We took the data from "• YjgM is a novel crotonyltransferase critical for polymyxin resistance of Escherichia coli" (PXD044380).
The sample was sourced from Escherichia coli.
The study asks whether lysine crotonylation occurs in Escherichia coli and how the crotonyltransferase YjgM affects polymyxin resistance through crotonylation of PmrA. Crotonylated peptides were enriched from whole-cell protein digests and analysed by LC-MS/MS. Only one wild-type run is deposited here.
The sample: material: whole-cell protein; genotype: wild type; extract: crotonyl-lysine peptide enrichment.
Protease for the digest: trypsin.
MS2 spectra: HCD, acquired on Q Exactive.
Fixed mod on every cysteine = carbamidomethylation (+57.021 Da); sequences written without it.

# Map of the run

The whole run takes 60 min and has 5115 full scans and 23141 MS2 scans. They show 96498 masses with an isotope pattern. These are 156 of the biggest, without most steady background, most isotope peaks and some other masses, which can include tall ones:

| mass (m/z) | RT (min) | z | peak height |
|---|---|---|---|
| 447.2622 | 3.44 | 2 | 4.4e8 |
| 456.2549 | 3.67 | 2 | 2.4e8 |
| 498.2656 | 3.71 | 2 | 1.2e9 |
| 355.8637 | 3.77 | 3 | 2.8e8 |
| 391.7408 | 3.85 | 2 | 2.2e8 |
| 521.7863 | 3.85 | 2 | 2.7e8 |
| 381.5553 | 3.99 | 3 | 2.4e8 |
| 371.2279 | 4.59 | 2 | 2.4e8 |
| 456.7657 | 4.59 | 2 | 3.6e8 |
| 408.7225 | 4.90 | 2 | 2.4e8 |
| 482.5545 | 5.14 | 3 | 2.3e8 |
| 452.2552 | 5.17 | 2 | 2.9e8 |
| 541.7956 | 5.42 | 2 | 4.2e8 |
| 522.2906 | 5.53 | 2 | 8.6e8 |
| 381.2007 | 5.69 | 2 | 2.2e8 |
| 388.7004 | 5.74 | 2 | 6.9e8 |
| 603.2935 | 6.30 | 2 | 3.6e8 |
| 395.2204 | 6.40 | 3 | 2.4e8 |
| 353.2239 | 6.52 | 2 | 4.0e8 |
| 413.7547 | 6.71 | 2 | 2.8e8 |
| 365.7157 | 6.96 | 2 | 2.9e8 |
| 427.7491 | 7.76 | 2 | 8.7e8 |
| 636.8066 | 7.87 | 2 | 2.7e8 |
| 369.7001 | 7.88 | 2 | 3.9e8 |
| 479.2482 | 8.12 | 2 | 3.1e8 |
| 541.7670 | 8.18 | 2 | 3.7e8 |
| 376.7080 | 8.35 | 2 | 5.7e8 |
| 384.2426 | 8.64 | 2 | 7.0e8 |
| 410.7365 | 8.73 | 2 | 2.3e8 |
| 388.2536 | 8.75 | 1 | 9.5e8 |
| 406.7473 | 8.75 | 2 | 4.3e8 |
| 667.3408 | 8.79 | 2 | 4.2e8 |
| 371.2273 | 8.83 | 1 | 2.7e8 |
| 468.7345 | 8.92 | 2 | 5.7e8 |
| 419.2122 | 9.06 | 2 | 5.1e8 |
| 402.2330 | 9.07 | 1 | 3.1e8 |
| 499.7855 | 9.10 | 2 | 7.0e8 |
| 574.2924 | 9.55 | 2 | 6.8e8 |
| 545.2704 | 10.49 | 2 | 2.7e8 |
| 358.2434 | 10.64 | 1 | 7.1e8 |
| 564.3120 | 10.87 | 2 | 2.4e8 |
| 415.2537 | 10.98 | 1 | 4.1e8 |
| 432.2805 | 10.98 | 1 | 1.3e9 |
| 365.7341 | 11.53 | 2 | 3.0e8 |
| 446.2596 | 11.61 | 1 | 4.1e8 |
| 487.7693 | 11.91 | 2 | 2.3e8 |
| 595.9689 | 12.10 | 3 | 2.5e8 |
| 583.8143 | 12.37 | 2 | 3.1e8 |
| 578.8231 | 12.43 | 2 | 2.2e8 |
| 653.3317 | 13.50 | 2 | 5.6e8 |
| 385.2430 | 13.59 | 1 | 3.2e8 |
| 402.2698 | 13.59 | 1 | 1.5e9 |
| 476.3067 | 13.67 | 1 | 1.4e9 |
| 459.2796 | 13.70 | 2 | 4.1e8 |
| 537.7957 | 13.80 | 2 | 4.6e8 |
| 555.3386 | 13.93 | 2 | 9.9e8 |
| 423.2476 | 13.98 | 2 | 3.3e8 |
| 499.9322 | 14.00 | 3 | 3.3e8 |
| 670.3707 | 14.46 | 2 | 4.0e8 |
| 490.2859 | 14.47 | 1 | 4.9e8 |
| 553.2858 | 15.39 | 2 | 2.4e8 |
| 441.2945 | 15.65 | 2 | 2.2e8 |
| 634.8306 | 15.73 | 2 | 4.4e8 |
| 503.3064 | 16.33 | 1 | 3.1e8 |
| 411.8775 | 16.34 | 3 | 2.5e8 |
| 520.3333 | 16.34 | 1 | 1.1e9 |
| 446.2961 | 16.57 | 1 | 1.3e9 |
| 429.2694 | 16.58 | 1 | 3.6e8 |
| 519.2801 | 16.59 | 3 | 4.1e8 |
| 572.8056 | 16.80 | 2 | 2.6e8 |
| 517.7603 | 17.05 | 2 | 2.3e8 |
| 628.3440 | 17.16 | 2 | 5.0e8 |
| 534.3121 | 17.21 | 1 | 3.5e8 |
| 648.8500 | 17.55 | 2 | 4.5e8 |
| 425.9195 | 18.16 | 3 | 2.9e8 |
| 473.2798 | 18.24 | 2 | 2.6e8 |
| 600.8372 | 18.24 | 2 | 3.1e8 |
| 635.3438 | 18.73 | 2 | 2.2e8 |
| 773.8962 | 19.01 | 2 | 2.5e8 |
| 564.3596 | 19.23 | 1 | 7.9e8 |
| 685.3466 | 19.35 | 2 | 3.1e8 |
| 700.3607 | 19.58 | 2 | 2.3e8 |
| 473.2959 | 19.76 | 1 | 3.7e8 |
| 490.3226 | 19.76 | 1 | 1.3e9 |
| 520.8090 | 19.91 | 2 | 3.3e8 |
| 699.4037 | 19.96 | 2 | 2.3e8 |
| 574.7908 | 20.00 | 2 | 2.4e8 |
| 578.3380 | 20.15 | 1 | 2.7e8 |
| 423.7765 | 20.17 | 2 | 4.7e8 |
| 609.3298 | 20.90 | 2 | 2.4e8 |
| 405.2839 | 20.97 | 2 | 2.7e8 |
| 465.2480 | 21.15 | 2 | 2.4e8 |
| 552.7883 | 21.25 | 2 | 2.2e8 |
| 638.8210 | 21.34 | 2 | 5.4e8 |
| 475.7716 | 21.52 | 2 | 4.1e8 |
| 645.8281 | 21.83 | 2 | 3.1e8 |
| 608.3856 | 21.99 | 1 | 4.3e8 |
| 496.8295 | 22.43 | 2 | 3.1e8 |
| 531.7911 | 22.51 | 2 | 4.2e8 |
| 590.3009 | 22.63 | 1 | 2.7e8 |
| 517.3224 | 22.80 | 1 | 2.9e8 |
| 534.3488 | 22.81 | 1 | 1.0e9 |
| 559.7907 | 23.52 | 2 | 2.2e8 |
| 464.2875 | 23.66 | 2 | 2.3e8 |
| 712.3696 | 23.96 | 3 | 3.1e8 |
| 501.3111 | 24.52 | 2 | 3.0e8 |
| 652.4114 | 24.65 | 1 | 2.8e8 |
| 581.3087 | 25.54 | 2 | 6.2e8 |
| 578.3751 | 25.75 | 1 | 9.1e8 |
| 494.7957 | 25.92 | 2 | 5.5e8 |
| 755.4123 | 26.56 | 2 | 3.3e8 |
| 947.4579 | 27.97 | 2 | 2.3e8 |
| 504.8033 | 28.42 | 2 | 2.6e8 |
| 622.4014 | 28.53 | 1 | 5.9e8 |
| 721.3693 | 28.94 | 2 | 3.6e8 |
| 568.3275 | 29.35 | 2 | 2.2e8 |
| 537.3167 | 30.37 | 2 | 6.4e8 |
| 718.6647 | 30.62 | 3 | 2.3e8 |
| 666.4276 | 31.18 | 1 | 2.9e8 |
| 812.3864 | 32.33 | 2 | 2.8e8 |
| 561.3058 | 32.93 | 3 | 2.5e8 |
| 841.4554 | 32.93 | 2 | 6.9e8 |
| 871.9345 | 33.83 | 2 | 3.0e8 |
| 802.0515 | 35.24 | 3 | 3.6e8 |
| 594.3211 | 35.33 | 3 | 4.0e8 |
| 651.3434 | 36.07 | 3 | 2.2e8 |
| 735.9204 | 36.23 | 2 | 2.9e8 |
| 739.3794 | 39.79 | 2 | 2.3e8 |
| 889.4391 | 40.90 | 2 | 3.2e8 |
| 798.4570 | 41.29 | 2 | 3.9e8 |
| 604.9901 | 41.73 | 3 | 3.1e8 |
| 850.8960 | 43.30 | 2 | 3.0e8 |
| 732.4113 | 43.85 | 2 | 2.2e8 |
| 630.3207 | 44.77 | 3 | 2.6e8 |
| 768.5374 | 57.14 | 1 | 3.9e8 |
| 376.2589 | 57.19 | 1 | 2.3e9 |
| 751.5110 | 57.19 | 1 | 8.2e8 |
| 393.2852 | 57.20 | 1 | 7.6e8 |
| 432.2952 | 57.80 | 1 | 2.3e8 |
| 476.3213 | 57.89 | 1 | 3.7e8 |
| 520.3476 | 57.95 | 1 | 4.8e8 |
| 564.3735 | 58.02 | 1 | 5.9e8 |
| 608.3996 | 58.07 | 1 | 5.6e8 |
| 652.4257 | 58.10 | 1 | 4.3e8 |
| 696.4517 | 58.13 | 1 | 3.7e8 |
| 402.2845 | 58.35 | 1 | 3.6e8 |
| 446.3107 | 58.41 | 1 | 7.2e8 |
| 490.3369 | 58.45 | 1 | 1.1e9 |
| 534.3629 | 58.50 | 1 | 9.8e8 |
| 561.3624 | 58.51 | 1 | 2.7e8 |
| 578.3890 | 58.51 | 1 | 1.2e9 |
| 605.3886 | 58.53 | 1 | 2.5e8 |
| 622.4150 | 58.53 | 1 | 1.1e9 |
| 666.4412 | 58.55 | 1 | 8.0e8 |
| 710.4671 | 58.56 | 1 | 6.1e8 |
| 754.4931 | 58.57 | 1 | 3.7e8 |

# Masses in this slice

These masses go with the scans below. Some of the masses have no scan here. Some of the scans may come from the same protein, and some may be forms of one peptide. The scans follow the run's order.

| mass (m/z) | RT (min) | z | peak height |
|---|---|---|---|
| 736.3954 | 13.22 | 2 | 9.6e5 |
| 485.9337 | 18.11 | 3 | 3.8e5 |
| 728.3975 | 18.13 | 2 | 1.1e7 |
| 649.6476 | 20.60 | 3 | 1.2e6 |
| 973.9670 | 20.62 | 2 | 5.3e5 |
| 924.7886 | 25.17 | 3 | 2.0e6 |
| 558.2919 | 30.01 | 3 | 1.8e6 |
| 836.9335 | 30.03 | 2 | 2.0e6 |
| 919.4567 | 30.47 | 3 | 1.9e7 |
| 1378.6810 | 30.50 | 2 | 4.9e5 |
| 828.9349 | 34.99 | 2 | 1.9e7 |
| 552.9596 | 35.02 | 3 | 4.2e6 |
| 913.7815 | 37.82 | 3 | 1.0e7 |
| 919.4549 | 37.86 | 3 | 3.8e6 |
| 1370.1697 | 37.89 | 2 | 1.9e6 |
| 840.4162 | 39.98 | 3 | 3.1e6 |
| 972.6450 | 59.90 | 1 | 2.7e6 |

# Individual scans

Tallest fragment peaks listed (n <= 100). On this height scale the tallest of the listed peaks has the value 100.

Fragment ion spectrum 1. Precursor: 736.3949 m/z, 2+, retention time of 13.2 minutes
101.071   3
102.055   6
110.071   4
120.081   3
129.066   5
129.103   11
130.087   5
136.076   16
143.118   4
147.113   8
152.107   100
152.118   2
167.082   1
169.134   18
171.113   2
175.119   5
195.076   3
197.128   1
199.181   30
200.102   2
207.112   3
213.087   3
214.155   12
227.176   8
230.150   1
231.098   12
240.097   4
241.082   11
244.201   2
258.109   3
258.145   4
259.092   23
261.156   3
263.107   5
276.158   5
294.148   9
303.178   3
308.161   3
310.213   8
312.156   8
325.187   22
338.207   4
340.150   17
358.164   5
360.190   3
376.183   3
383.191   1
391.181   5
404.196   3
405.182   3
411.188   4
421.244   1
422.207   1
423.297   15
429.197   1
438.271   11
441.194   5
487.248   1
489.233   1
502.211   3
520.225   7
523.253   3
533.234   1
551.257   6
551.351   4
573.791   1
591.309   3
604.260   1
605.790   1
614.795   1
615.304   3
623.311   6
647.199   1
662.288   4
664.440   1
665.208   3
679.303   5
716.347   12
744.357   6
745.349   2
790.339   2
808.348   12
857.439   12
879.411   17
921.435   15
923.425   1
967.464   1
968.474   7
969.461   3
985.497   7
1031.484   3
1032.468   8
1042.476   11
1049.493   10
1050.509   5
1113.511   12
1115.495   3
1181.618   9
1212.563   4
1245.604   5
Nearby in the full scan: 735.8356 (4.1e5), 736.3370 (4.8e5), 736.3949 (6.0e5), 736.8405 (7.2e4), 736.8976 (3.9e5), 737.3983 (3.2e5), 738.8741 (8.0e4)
Candidates, best first:
1. IIK(+68.03)QLEQEQM(+15.99)K - 90%
From: Large ribosomal subunit protein bL19 (rplS, P0A7K8)
Interpreted peaks: 147.113 is y1, 294.148 is y2, 422.207 is y3, 679.303 is y5, 808.348 is y6, 921.435 is y7, 1049.493 is y8, 1245.604 is y9, 623.311 is y9²⁺, 227.176 is b2, 423.297 is b3, 551.351 is b4, 664.440 is b5, 129.103 is y1-H2O, 130.087 is y1-NH3, 230.150 is y2-CH4SO, 404.196 is y3-H2O, 405.182 is y3-NH3, 487.248 is y4-CH4SO, 533.234 is y4-H2O, 662.288 is y5-NH3, 744.357 is y6-CH4SO, 790.339 is y6-H2O, 857.439 is y7-CH4SO, 985.497 is y8-CH4SO, 1031.484 is y8-H2O, 1032.468 is y8-NH3, 1181.618 is y9-CH4SO, 591.309 is y9-CH4SO²⁺, 614.795 is y9-NH3²⁺, 199.181 is a2, 438.271 is int(IK(+68.03)Q), 101.071 is imm(Q), 102.055 is imm(E)

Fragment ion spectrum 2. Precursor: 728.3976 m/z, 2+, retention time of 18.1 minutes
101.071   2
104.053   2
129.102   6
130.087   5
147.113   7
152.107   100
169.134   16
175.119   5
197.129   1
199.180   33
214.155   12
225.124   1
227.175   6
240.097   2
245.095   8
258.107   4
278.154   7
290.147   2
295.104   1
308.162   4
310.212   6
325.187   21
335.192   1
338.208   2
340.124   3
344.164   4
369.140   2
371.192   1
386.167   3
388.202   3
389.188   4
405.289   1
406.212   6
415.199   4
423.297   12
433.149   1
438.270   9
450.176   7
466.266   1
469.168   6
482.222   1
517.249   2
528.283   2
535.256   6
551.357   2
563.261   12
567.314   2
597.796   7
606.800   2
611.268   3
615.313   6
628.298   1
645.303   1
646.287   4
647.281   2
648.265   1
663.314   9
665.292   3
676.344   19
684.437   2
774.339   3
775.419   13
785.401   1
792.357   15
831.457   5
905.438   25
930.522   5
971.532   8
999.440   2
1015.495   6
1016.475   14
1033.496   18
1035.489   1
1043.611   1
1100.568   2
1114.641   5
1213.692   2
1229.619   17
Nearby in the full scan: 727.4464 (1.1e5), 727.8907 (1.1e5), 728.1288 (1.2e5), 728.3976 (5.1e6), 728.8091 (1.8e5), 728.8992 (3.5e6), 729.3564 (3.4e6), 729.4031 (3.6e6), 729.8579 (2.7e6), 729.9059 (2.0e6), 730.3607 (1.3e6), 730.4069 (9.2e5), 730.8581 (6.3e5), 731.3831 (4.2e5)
Relative to scan 1, the neutral mass is about 15.99 Da lighter. The peaks in common include that scan's b2, b3, b4 and y1. Moved by the same mass: scan 1's y2 to 278.154, y3 to 406.212, y5 to 663.314, y6 to 792.357, y7 to 905.438.
Candidates, best first:
1. IIK(+68.03)QLEQEQMK - 90%
From: Large ribosomal subunit protein bL19 (rplS, P0A7K8)
Interpreted peaks: 147.113 is y1, 278.154 is y2, 406.212 is y3, 535.256 is y4, 663.314 is y5, 792.357 is y6, 905.438 is y7, 1033.496 is y8, 517.249 is y8²⁺, 1229.619 is y9, 615.313 is y9²⁺, 227.175 is b2, 423.297 is b3, 551.357 is b4, 129.102 is y1-H2O, 130.087 is y1-NH3, 388.202 is y3-H2O, 389.188 is y3-NH3, 645.303 is y5-H2O, 646.287 is y5-NH3, 774.339 is y6-H2O, 1015.495 is y8-H2O, 1016.475 is y8-NH3, 606.800 is y9-NH3²⁺, 405.289 is b3-H2O, 199.180 is a2, 371.192 is int(QLE), 386.167 is int(QEQ), 438.270 is int(IK(+68.03)Q), 567.314 is int(K(+68.03)QLE), 101.071 is imm(Q), 104.053 is imm(M)

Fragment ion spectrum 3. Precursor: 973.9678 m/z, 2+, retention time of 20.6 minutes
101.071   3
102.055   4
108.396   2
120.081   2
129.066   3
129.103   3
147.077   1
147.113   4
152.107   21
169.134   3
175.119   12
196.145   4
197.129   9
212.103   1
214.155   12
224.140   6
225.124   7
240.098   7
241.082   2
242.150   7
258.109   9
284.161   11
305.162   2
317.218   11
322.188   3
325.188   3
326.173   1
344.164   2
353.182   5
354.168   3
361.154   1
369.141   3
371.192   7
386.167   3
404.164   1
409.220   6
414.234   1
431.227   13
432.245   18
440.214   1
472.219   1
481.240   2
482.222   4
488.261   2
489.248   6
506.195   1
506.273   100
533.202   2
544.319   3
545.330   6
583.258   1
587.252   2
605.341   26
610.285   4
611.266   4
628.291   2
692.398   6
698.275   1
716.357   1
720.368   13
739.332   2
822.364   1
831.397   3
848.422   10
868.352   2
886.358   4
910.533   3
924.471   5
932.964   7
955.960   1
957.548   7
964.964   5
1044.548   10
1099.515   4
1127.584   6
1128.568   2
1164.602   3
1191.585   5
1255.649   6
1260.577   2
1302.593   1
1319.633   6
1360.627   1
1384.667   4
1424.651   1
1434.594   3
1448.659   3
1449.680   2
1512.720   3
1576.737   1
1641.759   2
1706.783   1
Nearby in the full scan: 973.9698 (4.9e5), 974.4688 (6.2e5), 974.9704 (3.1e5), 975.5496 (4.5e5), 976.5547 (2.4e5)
Candidates, best first:
1. QLEQEQM(+15.99)K(+68.03)QDVPSFR - 90%
From: Large ribosomal subunit protein bL19 (rplS, P0A7K8)
Interpreted peaks: 175.119 is y1, 322.188 is y2, 409.220 is y3, 506.273 is y4, 605.341 is y5, 720.368 is y6, 848.422 is y7, 1044.548 is y8, 1191.585 is y9, 1319.633 is y10, 1576.737 is y12, 242.150 is b2, 371.192 is b3, 628.291 is b5, 1099.515 is b8, 305.162 is y2-NH3, 488.261 is y4-H2O, 489.248 is y4-NH3, 831.397 is y7-NH3, 1127.584 is y9-CH4SO, 1255.649 is y10-CH4SO, 224.140 is b2-H2O, 225.124 is b2-NH3, 353.182 is b3-H2O, 354.168 is b3-NH3, 481.240 is b4-H2O, 482.222 is b4-NH3, 610.285 is b5-H2O, 611.266 is b5-NH3, 739.332 is b6-NH3, 886.358 is b7-NH3, 1424.651 is b11-NH3, 101.071 is a1, 214.155 is a2, 964.964 is prec-H2O²⁺, 169.134 is int(VP-CO), 197.129 is int(VP), 240.098 is int(EQ-H2O), 258.109 is int(EQ), 284.161 is int(VPS), 325.188 is int(K(+68.03)Q), 344.164 is int(M(+15.99)K(+68.03)), 386.167 is int(QEQ), 431.227 is int(VPSF), 440.214 is int(K(+68.03)QD), 472.219 is int(QM(+15.99)K(+68.03)), 533.202 is int(QEQM(+15.99)), 587.252 is int(M(+15.99)K(+68.03)QD), 102.055 is imm(E), 120.081 is imm(F)

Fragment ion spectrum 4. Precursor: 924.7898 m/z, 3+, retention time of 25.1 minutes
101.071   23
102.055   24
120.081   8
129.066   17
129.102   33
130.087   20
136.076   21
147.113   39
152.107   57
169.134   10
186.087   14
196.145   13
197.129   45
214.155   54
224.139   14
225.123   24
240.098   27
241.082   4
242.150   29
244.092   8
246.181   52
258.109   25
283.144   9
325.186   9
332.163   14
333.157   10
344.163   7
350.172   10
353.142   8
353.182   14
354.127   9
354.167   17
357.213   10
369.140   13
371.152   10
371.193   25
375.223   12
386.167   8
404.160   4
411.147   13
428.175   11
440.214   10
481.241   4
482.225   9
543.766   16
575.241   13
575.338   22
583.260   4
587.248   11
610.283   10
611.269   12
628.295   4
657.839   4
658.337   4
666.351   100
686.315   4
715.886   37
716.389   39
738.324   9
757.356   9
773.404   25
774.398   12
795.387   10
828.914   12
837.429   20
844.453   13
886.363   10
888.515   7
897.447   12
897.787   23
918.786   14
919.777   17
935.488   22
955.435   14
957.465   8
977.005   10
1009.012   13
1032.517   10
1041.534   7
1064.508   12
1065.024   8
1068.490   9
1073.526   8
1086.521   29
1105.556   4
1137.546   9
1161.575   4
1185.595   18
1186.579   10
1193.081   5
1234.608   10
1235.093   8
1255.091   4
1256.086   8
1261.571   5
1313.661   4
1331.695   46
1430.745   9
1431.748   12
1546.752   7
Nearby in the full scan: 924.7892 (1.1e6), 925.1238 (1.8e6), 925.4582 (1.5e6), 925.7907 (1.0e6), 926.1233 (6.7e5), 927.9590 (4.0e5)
Compared with scan 3, this peptide measures about 825.43 Da heavier. The peaks in common include scan 3's b2, b3 and b5. Moved by the same mass: scan 3's y4 to 1331.695 (y12 here).
Candidates, best first:
1. QLEQEQM(+15.99)K(+68.03)QDVPSFRPGDTVEVK - 99%
From: Large ribosomal subunit protein bL19 (rplS, P0A7K8)
Interpreted peaks: 147.113 is y1, 246.181 is y2, 375.223 is y3, 575.338 is y5, 1331.695 is y12, 666.351 is y12²⁺, 715.886 is y13²⁺, 773.404 is y14²⁺, 837.429 is y15²⁺, 935.488 is y16²⁺, 1009.012 is y17²⁺, 242.150 is b2, 371.193 is b3, 628.295 is b5, 129.102 is y1-H2O, 130.087 is y1-NH3, 357.213 is y3-H2O, 657.839 is y12-NH3²⁺, 828.914 is y15-NH3²⁺, 977.005 is y17-CH4SO²⁺, 1193.081 is y20-NH3²⁺, 224.139 is b2-H2O, 225.123 is b2-NH3, 353.182 is b3-H2O, 354.167 is b3-NH3, 481.241 is b4-H2O, 482.225 is b4-NH3, 610.283 is b5-H2O, 611.269 is b5-NH3, 886.363 is b7-NH3, 1255.091 is b21-H2O²⁺, 101.071 is a1, 214.155 is a2, 918.786 is prec-H2O³⁺, 169.134 is int(VP-CO), 197.129 is int(VP), 240.098 is int(EQ-H2O), 244.092 is int(QD), 258.109 is int(EQ), 325.186 is int(K(+68.03)Q), 332.163 is int(PSF), 344.163 is int(M(+15.99)K(+68.03)), 386.167 is int(QEQ), 440.214 is int(K(+68.03)QD), 587.248 is int(M(+15.99)K(+68.03)QD), 102.055 is imm(E), 120.081 is imm(F), 658.337 is y12-NH3²⁺ iso1, 716.389 is y13²⁺ iso1

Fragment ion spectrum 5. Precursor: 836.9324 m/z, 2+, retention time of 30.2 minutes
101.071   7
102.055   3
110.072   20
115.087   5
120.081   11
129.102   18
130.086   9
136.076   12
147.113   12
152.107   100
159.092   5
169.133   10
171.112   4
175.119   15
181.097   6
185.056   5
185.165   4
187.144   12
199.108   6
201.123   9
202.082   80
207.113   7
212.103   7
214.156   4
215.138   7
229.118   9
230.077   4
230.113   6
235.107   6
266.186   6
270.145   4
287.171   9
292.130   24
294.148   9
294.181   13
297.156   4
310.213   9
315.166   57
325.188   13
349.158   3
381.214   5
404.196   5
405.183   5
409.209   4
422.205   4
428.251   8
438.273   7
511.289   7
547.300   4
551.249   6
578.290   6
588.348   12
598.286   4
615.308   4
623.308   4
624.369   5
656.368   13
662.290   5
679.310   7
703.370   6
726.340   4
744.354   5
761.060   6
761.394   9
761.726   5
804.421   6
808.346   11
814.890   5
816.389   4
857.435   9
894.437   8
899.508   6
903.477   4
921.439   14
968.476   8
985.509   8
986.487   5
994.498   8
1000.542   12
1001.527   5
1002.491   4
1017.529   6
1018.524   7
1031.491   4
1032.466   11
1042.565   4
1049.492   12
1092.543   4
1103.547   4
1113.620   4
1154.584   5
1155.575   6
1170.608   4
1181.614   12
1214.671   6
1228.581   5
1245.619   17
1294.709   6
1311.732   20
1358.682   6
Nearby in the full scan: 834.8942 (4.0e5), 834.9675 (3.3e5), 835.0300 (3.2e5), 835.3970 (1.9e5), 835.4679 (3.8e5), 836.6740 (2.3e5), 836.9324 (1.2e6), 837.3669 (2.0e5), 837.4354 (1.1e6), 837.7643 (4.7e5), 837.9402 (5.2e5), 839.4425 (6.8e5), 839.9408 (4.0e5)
Compared with scan 1, the neutral mass is about 201.08 Da heavier. The peaks in common include scan 1's y2, y3, y5, y6, y7, y8, y9 and y9²⁺. Moved by the same mass: scan 1's b2 to 428.251 (b4 here), b3 to 624.369 (b5 here).
Candidates, best first:
1. SNIIK(+68.03)QLEQEQM(+15.99)K - 99%
From: Large ribosomal subunit protein bL19 (rplS, P0A7K8)
Interpreted peaks: 147.113 is y1, 294.148 is y2, 422.205 is y3, 551.249 is y4, 679.310 is y5, 808.346 is y6, 921.439 is y7, 1049.492 is y8, 1245.619 is y9, 623.308 is y9²⁺, 1358.682 is y10, 202.082 is b2, 315.166 is b3, 428.251 is b4, 624.369 is b5, 129.102 is y1-H2O, 130.086 is y1-NH3, 404.196 is y3-H2O, 405.183 is y3-NH3, 615.308 is y5-CH4SO, 662.290 is y5-NH3, 744.354 is y6-CH4SO, 857.435 is y7-CH4SO, 1031.491 is y8-H2O, 1032.466 is y8-NH3, 1181.614 is y9-CH4SO, 1228.581 is y9-NH3, 185.056 is b2-NH3, 297.156 is b3-H2O, 287.171 is a3, 438.273 is int(IK(+68.03)Q), 101.071 is imm(Q), 102.055 is imm(E)

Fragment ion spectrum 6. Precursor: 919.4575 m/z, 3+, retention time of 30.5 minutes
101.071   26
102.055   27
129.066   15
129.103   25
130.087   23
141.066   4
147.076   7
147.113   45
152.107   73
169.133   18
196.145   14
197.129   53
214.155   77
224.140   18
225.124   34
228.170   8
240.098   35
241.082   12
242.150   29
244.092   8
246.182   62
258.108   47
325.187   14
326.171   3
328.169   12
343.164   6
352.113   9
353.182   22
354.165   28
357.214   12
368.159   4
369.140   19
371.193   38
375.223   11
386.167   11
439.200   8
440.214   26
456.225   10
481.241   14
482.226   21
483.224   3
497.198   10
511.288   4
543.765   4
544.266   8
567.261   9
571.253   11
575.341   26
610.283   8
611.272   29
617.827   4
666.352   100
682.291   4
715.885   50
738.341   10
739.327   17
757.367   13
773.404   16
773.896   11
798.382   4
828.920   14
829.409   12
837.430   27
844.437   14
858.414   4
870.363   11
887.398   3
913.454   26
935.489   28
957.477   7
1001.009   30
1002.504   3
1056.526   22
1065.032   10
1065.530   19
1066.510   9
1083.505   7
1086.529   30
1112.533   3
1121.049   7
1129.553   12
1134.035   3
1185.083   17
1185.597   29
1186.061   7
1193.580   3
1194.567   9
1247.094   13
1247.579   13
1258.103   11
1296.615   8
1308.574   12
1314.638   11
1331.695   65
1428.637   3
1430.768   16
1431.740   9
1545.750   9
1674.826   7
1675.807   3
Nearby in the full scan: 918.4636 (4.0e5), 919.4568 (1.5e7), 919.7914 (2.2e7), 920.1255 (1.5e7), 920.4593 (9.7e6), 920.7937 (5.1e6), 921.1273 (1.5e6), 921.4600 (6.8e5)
Relative to scan 4, this peptide measures about 16.00 Da lighter. Recurring here: scan 4's y3, y5, y12, y12²⁺, y13²⁺, y14²⁺, y15²⁺ and y16²⁺. Moved by the same mass, divided by the ion's charge: scan 4's y17²⁺ to 1001.009.
Candidates, best first:
1. QLEQEQMK(+68.03)QDVPSFRPGDTVEVK - 99%
From: Large ribosomal subunit protein bL19 (rplS, P0A7K8)
Interpreted peaks: 147.113 is y1, 246.182 is y2, 375.223 is y3, 575.341 is y5, 844.437 is y8, 617.827 is y11²⁺, 1331.695 is y12, 666.352 is y12²⁺, 1430.768 is y13, 715.885 is y13²⁺, 773.404 is y14²⁺, 837.430 is y15²⁺, 935.489 is y16²⁺, 1001.009 is y17²⁺, 1065.032 is y18²⁺, 1129.553 is y19²⁺, 1193.580 is y20²⁺, 1258.103 is y21²⁺, 1314.638 is y22²⁺, 242.150 is b2, 371.193 is b3, 887.398 is b7, 1083.505 is b8, 129.103 is y1-H2O, 130.087 is y1-NH3, 228.170 is y2-H2O, 357.214 is y3-H2O, 828.920 is y15-NH3²⁺, 1056.526 is y18-NH3²⁺, 1121.049 is y19-NH3²⁺, 1185.083 is y20-NH3²⁺, 224.140 is b2-H2O, 225.124 is b2-NH3, 353.182 is b3-H2O, 354.165 is b3-NH3, 481.241 is b4-H2O, 482.226 is b4-NH3, 610.283 is b5-H2O, 611.272 is b5-NH3, 738.341 is b6-H2O, 739.327 is b6-NH3, 870.363 is b7-NH3, 1308.574 is b10-H2O, 1247.094 is b21-H2O²⁺, 1247.579 is b21-NH3²⁺, 1296.615 is b22-H2O²⁺, 101.071 is a1, 214.155 is a2, 913.454 is prec-H2O³⁺, 169.133 is int(VP-CO), 197.129 is int(VP), 240.098 is int(EQ-H2O), 244.092 is int(QD), 258.108 is int(EQ), 325.187 is int(K(+68.03)Q), 328.169 is int(MK(+68.03)), 343.164 is int(QDV), 368.159 is int(QEQ-H2O), 386.167 is int(QEQ), 440.214 is int(K(+68.03)QD), 456.225 is int(QMK(+68.03)), 571.253 is int(MK(+68.03)QD), 102.055 is imm(E), 1065.530 is y18²⁺ iso1

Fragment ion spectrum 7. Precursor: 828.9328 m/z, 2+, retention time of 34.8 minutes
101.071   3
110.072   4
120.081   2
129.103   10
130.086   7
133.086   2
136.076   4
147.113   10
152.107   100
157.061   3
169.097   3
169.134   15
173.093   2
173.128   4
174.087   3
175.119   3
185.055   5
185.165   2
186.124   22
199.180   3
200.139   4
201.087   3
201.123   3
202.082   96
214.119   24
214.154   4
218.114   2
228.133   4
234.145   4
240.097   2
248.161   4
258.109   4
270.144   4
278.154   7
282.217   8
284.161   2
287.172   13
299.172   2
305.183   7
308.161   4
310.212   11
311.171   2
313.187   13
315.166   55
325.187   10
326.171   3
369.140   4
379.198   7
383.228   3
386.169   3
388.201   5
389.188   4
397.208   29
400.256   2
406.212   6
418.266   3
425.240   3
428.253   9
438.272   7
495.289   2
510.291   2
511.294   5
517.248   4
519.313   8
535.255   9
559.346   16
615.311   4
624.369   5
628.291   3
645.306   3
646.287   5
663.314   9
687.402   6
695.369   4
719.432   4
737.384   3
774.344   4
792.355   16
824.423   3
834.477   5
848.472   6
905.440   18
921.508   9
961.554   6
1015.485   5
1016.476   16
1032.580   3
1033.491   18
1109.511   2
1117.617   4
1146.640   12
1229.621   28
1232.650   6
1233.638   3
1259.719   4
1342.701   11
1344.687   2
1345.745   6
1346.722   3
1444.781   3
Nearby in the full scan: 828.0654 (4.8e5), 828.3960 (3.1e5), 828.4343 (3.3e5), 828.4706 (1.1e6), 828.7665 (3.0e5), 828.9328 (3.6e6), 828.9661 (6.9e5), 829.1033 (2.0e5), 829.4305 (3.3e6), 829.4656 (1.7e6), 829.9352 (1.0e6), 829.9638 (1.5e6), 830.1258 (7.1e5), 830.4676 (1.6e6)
Compared with scan 5, this peptide measures about 16.00 Da lighter. Recurring here: scan 5's b2, b3, b4, b5 and y1. Shifted by that mass: that scan's y2 to 278.154, y3 to 406.212, y4 to 535.255, y5 to 663.314, y6 to 792.355.
Candidates, best first:
1. SNIIK(+68.03)QLEQEQMK - 99%
From: Large ribosomal subunit protein bL19 (rplS, P0A7K8)
Interpreted peaks: 147.113 is y1, 278.154 is y2, 406.212 is y3, 535.255 is y4, 663.314 is y5, 792.355 is y6, 905.440 is y7, 1033.491 is y8, 517.248 is y8²⁺, 1229.621 is y9, 615.311 is y9²⁺, 1342.701 is y10, 202.082 is b2, 315.166 is b3, 428.253 is b4, 624.369 is b5, 129.103 is y1-H2O, 130.086 is y1-NH3, 388.201 is y3-H2O, 389.188 is y3-NH3, 645.306 is y5-H2O, 646.287 is y5-NH3, 774.344 is y6-H2O, 1015.485 is y8-H2O, 1016.476 is y8-NH3, 185.055 is b2-NH3, 1233.638 is b10-H2O, 174.087 is a2, 287.172 is a3, 400.256 is a4, 200.139 is int(NI-CO), 228.133 is int(NI), 240.097 is int(EQ-H2O), 258.109 is int(EQ), 282.217 is int(IK(+68.03)-CO), 310.212 is int(IK(+68.03)), 325.187 is int(K(+68.03)Q), 386.169 is int(QEQ), 438.272 is int(IK(+68.03)Q), 101.071 is imm(Q)

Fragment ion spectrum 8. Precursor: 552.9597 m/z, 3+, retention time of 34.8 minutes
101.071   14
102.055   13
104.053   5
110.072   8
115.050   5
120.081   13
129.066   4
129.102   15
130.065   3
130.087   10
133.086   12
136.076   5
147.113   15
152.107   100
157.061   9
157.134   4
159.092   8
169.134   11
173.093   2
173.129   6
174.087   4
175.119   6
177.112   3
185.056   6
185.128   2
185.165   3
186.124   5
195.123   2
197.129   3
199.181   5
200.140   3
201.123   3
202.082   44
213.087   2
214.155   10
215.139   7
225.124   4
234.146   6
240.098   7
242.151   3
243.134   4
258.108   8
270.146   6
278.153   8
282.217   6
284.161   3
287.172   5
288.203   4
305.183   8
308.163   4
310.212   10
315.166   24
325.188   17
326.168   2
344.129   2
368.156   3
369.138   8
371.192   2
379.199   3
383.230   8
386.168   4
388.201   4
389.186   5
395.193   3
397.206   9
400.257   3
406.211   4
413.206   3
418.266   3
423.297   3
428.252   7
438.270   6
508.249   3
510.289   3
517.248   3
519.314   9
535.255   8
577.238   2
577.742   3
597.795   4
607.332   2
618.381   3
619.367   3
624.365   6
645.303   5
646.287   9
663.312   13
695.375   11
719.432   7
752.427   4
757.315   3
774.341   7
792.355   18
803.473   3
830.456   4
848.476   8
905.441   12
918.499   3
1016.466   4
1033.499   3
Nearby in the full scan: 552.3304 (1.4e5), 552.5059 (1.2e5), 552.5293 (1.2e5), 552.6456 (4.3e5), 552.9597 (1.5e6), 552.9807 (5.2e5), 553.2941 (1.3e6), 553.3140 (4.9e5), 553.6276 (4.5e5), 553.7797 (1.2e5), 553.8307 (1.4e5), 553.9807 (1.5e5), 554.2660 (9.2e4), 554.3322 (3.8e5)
The same neutral mass as scan 7, at another charge and at about the same time. The peaks in common include scan 7's y2, y3, y4, y5, y6, y7, y8 and y8²⁺.
Candidates, best first:
1. SNIIK(+68.03)QLEQEQMK - 99%
From: Large ribosomal subunit protein bL19 (rplS, P0A7K8)
Interpreted peaks: 147.113 is y1, 278.153 is y2, 406.211 is y3, 535.255 is y4, 663.312 is y5, 792.355 is y6, 905.441 is y7, 1033.499 is y8, 517.248 is y8²⁺, 202.082 is b2, 315.166 is b3, 428.252 is b4, 624.365 is b5, 752.427 is b6, 129.102 is y1-H2O, 130.087 is y1-NH3, 388.201 is y3-H2O, 389.186 is y3-NH3, 645.303 is y5-H2O, 646.287 is y5-NH3, 774.341 is y6-H2O, 1016.466 is y8-NH3, 508.249 is y8-H2O²⁺, 185.056 is b2-NH3, 174.087 is a2, 287.172 is a3, 400.257 is a4, 368.156 is int(QEQ-H2O), 371.192 is int(QLE), 386.168 is int(QEQ), 423.297 is int(IIK(+68.03)), 438.270 is int(IK(+68.03)Q), 101.071 is imm(Q), 102.055 is imm(E), 104.053 is imm(M)

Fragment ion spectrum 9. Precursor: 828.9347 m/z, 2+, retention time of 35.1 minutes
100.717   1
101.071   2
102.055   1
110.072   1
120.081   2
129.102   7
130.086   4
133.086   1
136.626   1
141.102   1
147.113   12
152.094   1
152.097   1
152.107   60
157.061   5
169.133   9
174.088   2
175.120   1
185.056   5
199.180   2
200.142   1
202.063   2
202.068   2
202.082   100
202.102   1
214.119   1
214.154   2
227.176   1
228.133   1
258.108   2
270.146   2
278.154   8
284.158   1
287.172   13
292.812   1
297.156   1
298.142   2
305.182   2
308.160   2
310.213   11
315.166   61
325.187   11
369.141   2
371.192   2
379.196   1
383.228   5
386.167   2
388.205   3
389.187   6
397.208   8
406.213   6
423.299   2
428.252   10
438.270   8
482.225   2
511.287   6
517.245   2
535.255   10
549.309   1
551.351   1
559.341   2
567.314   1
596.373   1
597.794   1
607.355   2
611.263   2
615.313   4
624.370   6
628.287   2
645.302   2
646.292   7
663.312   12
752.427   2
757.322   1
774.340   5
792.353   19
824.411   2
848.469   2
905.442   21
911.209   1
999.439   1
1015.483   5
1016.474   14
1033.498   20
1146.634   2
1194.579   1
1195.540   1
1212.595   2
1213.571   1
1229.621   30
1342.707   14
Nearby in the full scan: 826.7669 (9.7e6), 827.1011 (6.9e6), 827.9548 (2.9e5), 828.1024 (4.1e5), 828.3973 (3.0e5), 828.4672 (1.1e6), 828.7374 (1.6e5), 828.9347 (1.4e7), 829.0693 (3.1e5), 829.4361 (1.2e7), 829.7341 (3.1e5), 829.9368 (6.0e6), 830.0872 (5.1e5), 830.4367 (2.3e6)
Same neutral mass as scan 8, at another charge and at about the same time. The peaks in common include scan 8's y1, y2, y3, y4, y5, y6, y7 and y8.
Candidates, best first:
1. SNIIK(+68.03)QLEQEQMK - 99%
From: Large ribosomal subunit protein bL19 (rplS, P0A7K8)
Interpreted peaks: 147.113 is y1, 278.154 is y2, 406.213 is y3, 535.255 is y4, 663.312 is y5, 792.353 is y6, 905.442 is y7, 1033.498 is y8, 1229.621 is y9, 615.313 is y9²⁺, 1342.707 is y10, 202.082 is b2, 315.166 is b3, 428.252 is b4, 624.370 is b5, 752.427 is b6, 129.102 is y1-H2O, 130.086 is y1-NH3, 388.205 is y3-H2O, 389.187 is y3-NH3, 517.245 is y4-H2O, 645.302 is y5-H2O, 646.292 is y5-NH3, 774.340 is y6-H2O, 1015.483 is y8-H2O, 1016.474 is y8-NH3, 1212.595 is y9-NH3, 185.056 is b2-NH3, 297.156 is b3-H2O, 298.142 is b3-NH3, 174.088 is a2, 287.172 is a3, 596.373 is a5, 199.180 is int(II-CO), 227.176 is int(II), 228.133 is int(NI), 258.108 is int(EQ), 310.213 is int(IK(+68.03)), 325.187 is int(K(+68.03)Q), 371.192 is int(QLE), 386.167 is int(QEQ), 423.299 is int(IIK(+68.03)), 438.270 is int(IK(+68.03)Q), 551.351 is int(IIK(+68.03)Q), 567.314 is int(K(+68.03)QLE), 101.071 is imm(Q), 102.055 is imm(E)

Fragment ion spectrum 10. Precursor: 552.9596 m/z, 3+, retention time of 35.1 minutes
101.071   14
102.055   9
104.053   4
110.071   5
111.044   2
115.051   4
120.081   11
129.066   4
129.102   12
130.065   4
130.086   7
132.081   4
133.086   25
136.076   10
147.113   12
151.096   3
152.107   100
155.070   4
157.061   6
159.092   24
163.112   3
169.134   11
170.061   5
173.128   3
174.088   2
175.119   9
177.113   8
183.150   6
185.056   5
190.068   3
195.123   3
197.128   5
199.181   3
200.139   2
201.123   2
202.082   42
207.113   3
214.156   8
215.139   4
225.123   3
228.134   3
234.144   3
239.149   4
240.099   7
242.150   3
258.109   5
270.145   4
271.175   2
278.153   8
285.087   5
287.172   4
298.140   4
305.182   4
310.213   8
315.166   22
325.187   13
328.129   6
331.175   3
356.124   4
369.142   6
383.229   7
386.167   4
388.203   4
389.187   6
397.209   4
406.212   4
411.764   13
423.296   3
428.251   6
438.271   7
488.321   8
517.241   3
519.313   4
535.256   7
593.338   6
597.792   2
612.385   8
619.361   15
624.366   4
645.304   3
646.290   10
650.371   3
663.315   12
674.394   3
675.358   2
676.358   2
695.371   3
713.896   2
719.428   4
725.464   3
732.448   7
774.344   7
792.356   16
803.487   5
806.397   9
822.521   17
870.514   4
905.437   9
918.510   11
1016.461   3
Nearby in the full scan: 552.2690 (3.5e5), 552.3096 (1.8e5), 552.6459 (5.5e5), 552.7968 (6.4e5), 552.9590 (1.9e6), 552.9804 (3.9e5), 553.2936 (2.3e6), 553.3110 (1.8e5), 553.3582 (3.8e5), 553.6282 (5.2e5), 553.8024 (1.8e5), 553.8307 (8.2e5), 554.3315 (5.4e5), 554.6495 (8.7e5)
The same precursor as scan 8 and at about the same time. Shared peaks include that scan's b5, y1, y2, y3, y4, y5, y6 and y7.
Candidates, best first:
1. SNIIK(+68.03)QLEQEQMK - 99%
From: Large ribosomal subunit protein bL19 (rplS, P0A7K8)
Interpreted peaks: 147.113 is y1, 278.153 is y2, 406.212 is y3, 535.256 is y4, 663.315 is y5, 792.356 is y6, 905.437 is y7, 202.082 is b2, 315.166 is b3, 428.251 is b4, 624.366 is b5, 129.102 is y1-H2O, 130.086 is y1-NH3, 388.203 is y3-H2O, 389.187 is y3-NH3, 517.241 is y4-H2O, 645.304 is y5-H2O, 646.290 is y5-NH3, 774.344 is y6-H2O, 185.056 is b2-NH3, 298.140 is b3-NH3, 174.088 is a2, 287.172 is a3, 386.167 is int(QEQ), 423.296 is int(IIK(+68.03)), 438.271 is int(IK(+68.03)Q), 101.071 is imm(Q), 102.055 is imm(E), 104.053 is imm(M)

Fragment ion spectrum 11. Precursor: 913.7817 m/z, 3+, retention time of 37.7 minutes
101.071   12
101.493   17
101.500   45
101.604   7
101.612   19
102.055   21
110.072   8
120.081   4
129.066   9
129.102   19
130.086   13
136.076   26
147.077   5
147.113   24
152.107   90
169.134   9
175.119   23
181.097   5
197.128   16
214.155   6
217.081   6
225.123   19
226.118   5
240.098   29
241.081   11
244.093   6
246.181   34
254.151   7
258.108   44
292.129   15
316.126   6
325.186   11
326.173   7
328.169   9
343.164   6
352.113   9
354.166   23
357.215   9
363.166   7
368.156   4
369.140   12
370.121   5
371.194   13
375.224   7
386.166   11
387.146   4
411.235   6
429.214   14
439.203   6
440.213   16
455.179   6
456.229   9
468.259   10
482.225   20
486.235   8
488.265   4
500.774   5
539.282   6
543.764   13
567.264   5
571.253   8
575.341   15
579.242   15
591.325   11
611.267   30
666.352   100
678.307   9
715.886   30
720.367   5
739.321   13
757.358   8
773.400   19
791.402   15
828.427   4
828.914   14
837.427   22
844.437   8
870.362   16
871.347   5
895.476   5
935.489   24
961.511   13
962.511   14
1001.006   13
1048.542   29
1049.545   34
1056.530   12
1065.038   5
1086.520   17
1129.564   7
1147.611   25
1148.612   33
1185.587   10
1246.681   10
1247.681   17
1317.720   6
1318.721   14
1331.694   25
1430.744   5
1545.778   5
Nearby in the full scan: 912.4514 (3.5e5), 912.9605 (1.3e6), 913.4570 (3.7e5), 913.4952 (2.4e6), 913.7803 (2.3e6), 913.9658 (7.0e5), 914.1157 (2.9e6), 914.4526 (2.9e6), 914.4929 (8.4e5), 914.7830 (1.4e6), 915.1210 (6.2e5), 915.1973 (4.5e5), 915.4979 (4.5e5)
Compared with scan 6, the neutral mass is about 17.03 Da lighter. Recurring here: scan 6's y12²⁺, y13²⁺, y14²⁺, y15²⁺, y16²⁺, y17²⁺, y18²⁺ and y19²⁺. Shifted by that mass: that scan's b2 to 225.123, b3 to 354.166, b7 to 870.362.
Candidates, best first:
1. (-17.03)-QLEQEQMK(+68.03)QDVPSFRPGDTVEVK - 99%
From: Large ribosomal subunit protein bL19 (rplS, P0A7K8)
Interpreted peaks: 147.113 is y1, 246.181 is y2, 375.224 is y3, 575.341 is y5, 844.437 is y8, 500.774 is y9²⁺, 1147.611 is y10, 1331.694 is y12, 666.352 is y12²⁺, 715.886 is y13²⁺, 1545.778 is y14, 773.400 is y14²⁺, 837.427 is y15²⁺, 935.489 is y16²⁺, 1001.006 is y17²⁺, 1065.038 is y18²⁺, 1129.564 is y19²⁺, 225.123 is b2, 354.166 is b3, 482.225 is b4, 611.267 is b5, 739.321 is b6, 870.362 is b7, 129.102 is y1-H2O, 130.086 is y1-NH3, 357.215 is y3-H2O, 828.427 is y15-H2O²⁺, 828.914 is y15-NH3²⁺, 1056.530 is y18-NH3²⁺, 197.128 is a2, 326.173 is a3, 343.164 is int(QDV), 368.156 is int(QEQ-H2O), 371.194 is int(LEQ), 386.166 is int(QEQ), 440.213 is int(K(+68.03)QD), 456.229 is int(QMK(+68.03)), 488.265 is int(PSFR), 539.282 is int(K(+68.03)QDV), 571.253 is int(MK(+68.03)QD), 101.071 is imm(Q), 102.055 is imm(E), 120.081 is imm(F), 1148.612 is y10 iso1

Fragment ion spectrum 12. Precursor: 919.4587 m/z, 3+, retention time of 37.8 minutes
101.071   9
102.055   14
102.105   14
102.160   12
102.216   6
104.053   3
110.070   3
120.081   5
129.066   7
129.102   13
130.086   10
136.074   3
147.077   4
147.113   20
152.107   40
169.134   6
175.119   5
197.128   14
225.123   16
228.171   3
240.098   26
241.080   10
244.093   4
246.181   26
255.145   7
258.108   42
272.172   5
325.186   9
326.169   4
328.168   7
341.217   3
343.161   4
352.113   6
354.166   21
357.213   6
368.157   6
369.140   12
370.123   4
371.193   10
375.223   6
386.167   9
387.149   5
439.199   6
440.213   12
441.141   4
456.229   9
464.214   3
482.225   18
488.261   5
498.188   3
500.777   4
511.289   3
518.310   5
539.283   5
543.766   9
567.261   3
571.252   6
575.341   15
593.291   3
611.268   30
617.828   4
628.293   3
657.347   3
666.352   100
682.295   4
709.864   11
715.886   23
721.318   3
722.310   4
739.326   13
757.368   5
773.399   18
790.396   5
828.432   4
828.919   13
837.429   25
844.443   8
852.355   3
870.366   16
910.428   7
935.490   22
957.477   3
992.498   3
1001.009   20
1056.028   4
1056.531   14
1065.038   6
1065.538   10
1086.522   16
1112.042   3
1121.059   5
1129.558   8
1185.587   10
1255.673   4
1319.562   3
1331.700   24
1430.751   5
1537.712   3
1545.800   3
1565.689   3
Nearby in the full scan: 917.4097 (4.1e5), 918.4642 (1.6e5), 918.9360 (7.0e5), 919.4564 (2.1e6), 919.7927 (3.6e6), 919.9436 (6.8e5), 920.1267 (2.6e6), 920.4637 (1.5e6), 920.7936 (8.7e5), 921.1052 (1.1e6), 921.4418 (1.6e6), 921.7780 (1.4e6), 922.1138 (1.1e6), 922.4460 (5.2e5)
The same precursor as scan 6, but 7 min later. Recurring here: that scan's y12²⁺, y13²⁺, y14²⁺, y15²⁺, y16²⁺, y17²⁺, y18²⁺ and y19²⁺.
Candidates, best first:
1. QLEQEQMK(+68.03)QDVPSFRPGDTVEVK - 95%
From: Large ribosomal subunit protein bL19 (rplS, P0A7K8)
Interpreted peaks: 147.113 is y1, 246.181 is y2, 375.223 is y3, 575.341 is y5, 844.443 is y8, 500.777 is y9²⁺, 617.828 is y11²⁺, 1331.700 is y12, 666.352 is y12²⁺, 715.886 is y13²⁺, 1545.800 is y14, 773.399 is y14²⁺, 837.429 is y15²⁺, 935.490 is y16²⁺, 1001.009 is y17²⁺, 1065.038 is y18²⁺, 1129.558 is y19²⁺, 371.193 is b3, 628.293 is b5, 129.102 is y1-H2O, 130.086 is y1-NH3, 228.171 is y2-H2O, 357.213 is y3-H2O, 657.347 is y12-H2O²⁺, 828.919 is y15-NH3²⁺, 992.498 is y17-NH3²⁺, 1056.028 is y18-H2O²⁺, 1056.531 is y18-NH3²⁺, 225.123 is b2-NH3, 354.166 is b3-NH3, 482.225 is b4-NH3, 611.268 is b5-NH3, 739.326 is b6-NH3, 870.366 is b7-NH3, 101.071 is a1, 169.134 is int(VP-CO), 197.128 is int(VP), 240.098 is int(EQ-H2O), 244.093 is int(QD), 258.108 is int(EQ), 325.186 is int(K(+68.03)Q), 328.168 is int(MK(+68.03)), 343.161 is int(QDV), 368.157 is int(QEQ-H2O), 369.140 is int(EQE-H2O), 386.167 is int(QEQ), 387.149 is int(EQE), 440.213 is int(K(+68.03)QD), 456.229 is int(QMK(+68.03)), 488.261 is int(PSFR), 539.283 is int(K(+68.03)QDV), 571.252 is int(MK(+68.03)QD), 102.055 is imm(E), 104.053 is imm(M), 120.081 is imm(F), 1065.538 is y18²⁺ iso1

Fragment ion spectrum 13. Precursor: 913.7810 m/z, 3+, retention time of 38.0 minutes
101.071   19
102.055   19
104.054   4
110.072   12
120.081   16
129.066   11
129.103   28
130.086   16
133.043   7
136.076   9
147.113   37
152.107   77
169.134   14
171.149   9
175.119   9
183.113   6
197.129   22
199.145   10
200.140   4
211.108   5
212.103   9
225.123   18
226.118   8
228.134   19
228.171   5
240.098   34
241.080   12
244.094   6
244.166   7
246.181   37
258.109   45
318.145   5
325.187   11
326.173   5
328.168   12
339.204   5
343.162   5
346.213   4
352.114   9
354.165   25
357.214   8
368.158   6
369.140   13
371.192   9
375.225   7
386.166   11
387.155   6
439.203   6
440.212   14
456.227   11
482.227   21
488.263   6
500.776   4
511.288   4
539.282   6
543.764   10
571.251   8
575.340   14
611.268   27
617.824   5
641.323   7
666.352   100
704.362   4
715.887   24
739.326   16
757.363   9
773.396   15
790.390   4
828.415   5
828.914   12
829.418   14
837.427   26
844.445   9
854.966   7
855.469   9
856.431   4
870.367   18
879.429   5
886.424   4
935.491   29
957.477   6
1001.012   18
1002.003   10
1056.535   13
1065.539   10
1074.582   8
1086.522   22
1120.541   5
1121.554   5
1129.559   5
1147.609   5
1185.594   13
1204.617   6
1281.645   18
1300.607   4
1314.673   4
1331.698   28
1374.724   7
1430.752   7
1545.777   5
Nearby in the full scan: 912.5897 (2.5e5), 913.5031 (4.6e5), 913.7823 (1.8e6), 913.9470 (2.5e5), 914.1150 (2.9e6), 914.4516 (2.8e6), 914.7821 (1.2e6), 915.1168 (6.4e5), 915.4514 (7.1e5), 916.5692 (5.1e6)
Same precursor as scan 11 and at about the same time. Recurring here: scan 11's y12²⁺, y13²⁺, y14, y14²⁺, y15²⁺, y16²⁺, y17²⁺ and y19²⁺.
Candidates, best first:
1. (-17.03)-QLEQEQMK(+68.03)QDVPSFRPGDTVEVK - 99%
From: Large ribosomal subunit protein bL19 (rplS, P0A7K8)
Interpreted peaks: 147.113 is y1, 246.181 is y2, 375.225 is y3, 575.340 is y5, 844.445 is y8, 500.776 is y9²⁺, 1147.609 is y10, 617.824 is y11²⁺, 1331.698 is y12, 666.352 is y12²⁺, 1430.752 is y13, 715.887 is y13²⁺, 1545.777 is y14, 773.396 is y14²⁺, 837.427 is y15²⁺, 935.491 is y16²⁺, 1001.012 is y17²⁺, 1129.559 is y19²⁺, 225.123 is b2, 354.165 is b3, 482.227 is b4, 611.268 is b5, 739.326 is b6, 870.367 is b7, 129.103 is y1-H2O, 130.086 is y1-NH3, 228.171 is y2-H2O, 357.214 is y3-H2O, 828.415 is y15-H2O²⁺, 828.914 is y15-NH3²⁺, 1056.535 is y18-NH3²⁺, 197.129 is a2, 326.173 is a3, 240.098 is int(EQ-H2O), 244.094 is int(QD), 258.109 is int(EQ), 325.187 is int(K(+68.03)Q), 328.168 is int(MK(+68.03)), 343.162 is int(QDV), 368.158 is int(QEQ-H2O), 371.192 is int(LEQ), 386.166 is int(QEQ), 440.212 is int(K(+68.03)QD), 456.227 is int(QMK(+68.03)), 488.263 is int(PSFR), 539.282 is int(K(+68.03)QDV), 571.251 is int(MK(+68.03)QD), 101.071 is imm(Q), 102.055 is imm(E), 104.054 is imm(M), 120.081 is imm(F), 829.418 is y15-NH3²⁺ iso1

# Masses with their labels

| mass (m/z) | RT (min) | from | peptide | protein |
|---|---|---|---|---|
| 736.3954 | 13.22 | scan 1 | IIK(+68.03)QLEQEQM(+15.99)K | rplS |
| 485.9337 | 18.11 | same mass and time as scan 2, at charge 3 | IIK(+68.03)QLEQEQMK | rplS |
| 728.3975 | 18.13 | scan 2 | IIK(+68.03)QLEQEQMK | rplS |
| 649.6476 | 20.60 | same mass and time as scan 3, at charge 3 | QLEQEQM(+15.99)K(+68.03)QDVPSFR | rplS |
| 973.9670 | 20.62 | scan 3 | QLEQEQM(+15.99)K(+68.03)QDVPSFR | rplS |
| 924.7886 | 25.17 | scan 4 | QLEQEQM(+15.99)K(+68.03)QDVPSFRPGDTVEVK | rplS |
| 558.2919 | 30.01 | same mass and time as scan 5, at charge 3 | SNIIK(+68.03)QLEQEQM(+15.99)K | rplS |
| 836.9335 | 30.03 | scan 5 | SNIIK(+68.03)QLEQEQM(+15.99)K | rplS |
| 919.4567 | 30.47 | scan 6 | QLEQEQMK(+68.03)QDVPSFRPGDTVEVK | rplS |
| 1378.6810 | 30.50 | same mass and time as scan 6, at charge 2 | QLEQEQMK(+68.03)QDVPSFRPGDTVEVK | rplS |
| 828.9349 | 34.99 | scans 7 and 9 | SNIIK(+68.03)QLEQEQMK | rplS |
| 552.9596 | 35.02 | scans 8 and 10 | SNIIK(+68.03)QLEQEQMK | rplS |
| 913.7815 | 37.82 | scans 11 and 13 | (-17.03)-QLEQEQMK(+68.03)QDVPSFRPGDTVEVK | rplS |
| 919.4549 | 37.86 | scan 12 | QLEQEQMK(+68.03)QDVPSFRPGDTVEVK | rplS |
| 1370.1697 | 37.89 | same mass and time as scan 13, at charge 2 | (-17.03)-QLEQEQMK(+68.03)QDVPSFRPGDTVEVK | rplS |
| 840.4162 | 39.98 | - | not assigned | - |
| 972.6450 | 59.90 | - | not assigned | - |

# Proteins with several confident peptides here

- Scans 1, 2, 3, 4, 5, 6, 7, 8, 9, 10, 11, 12 and 13: 4 peptides of Large ribosomal subunit protein bL19 (rplS, P0A7K8). These scans cover residues 2-29 of its 115 residues.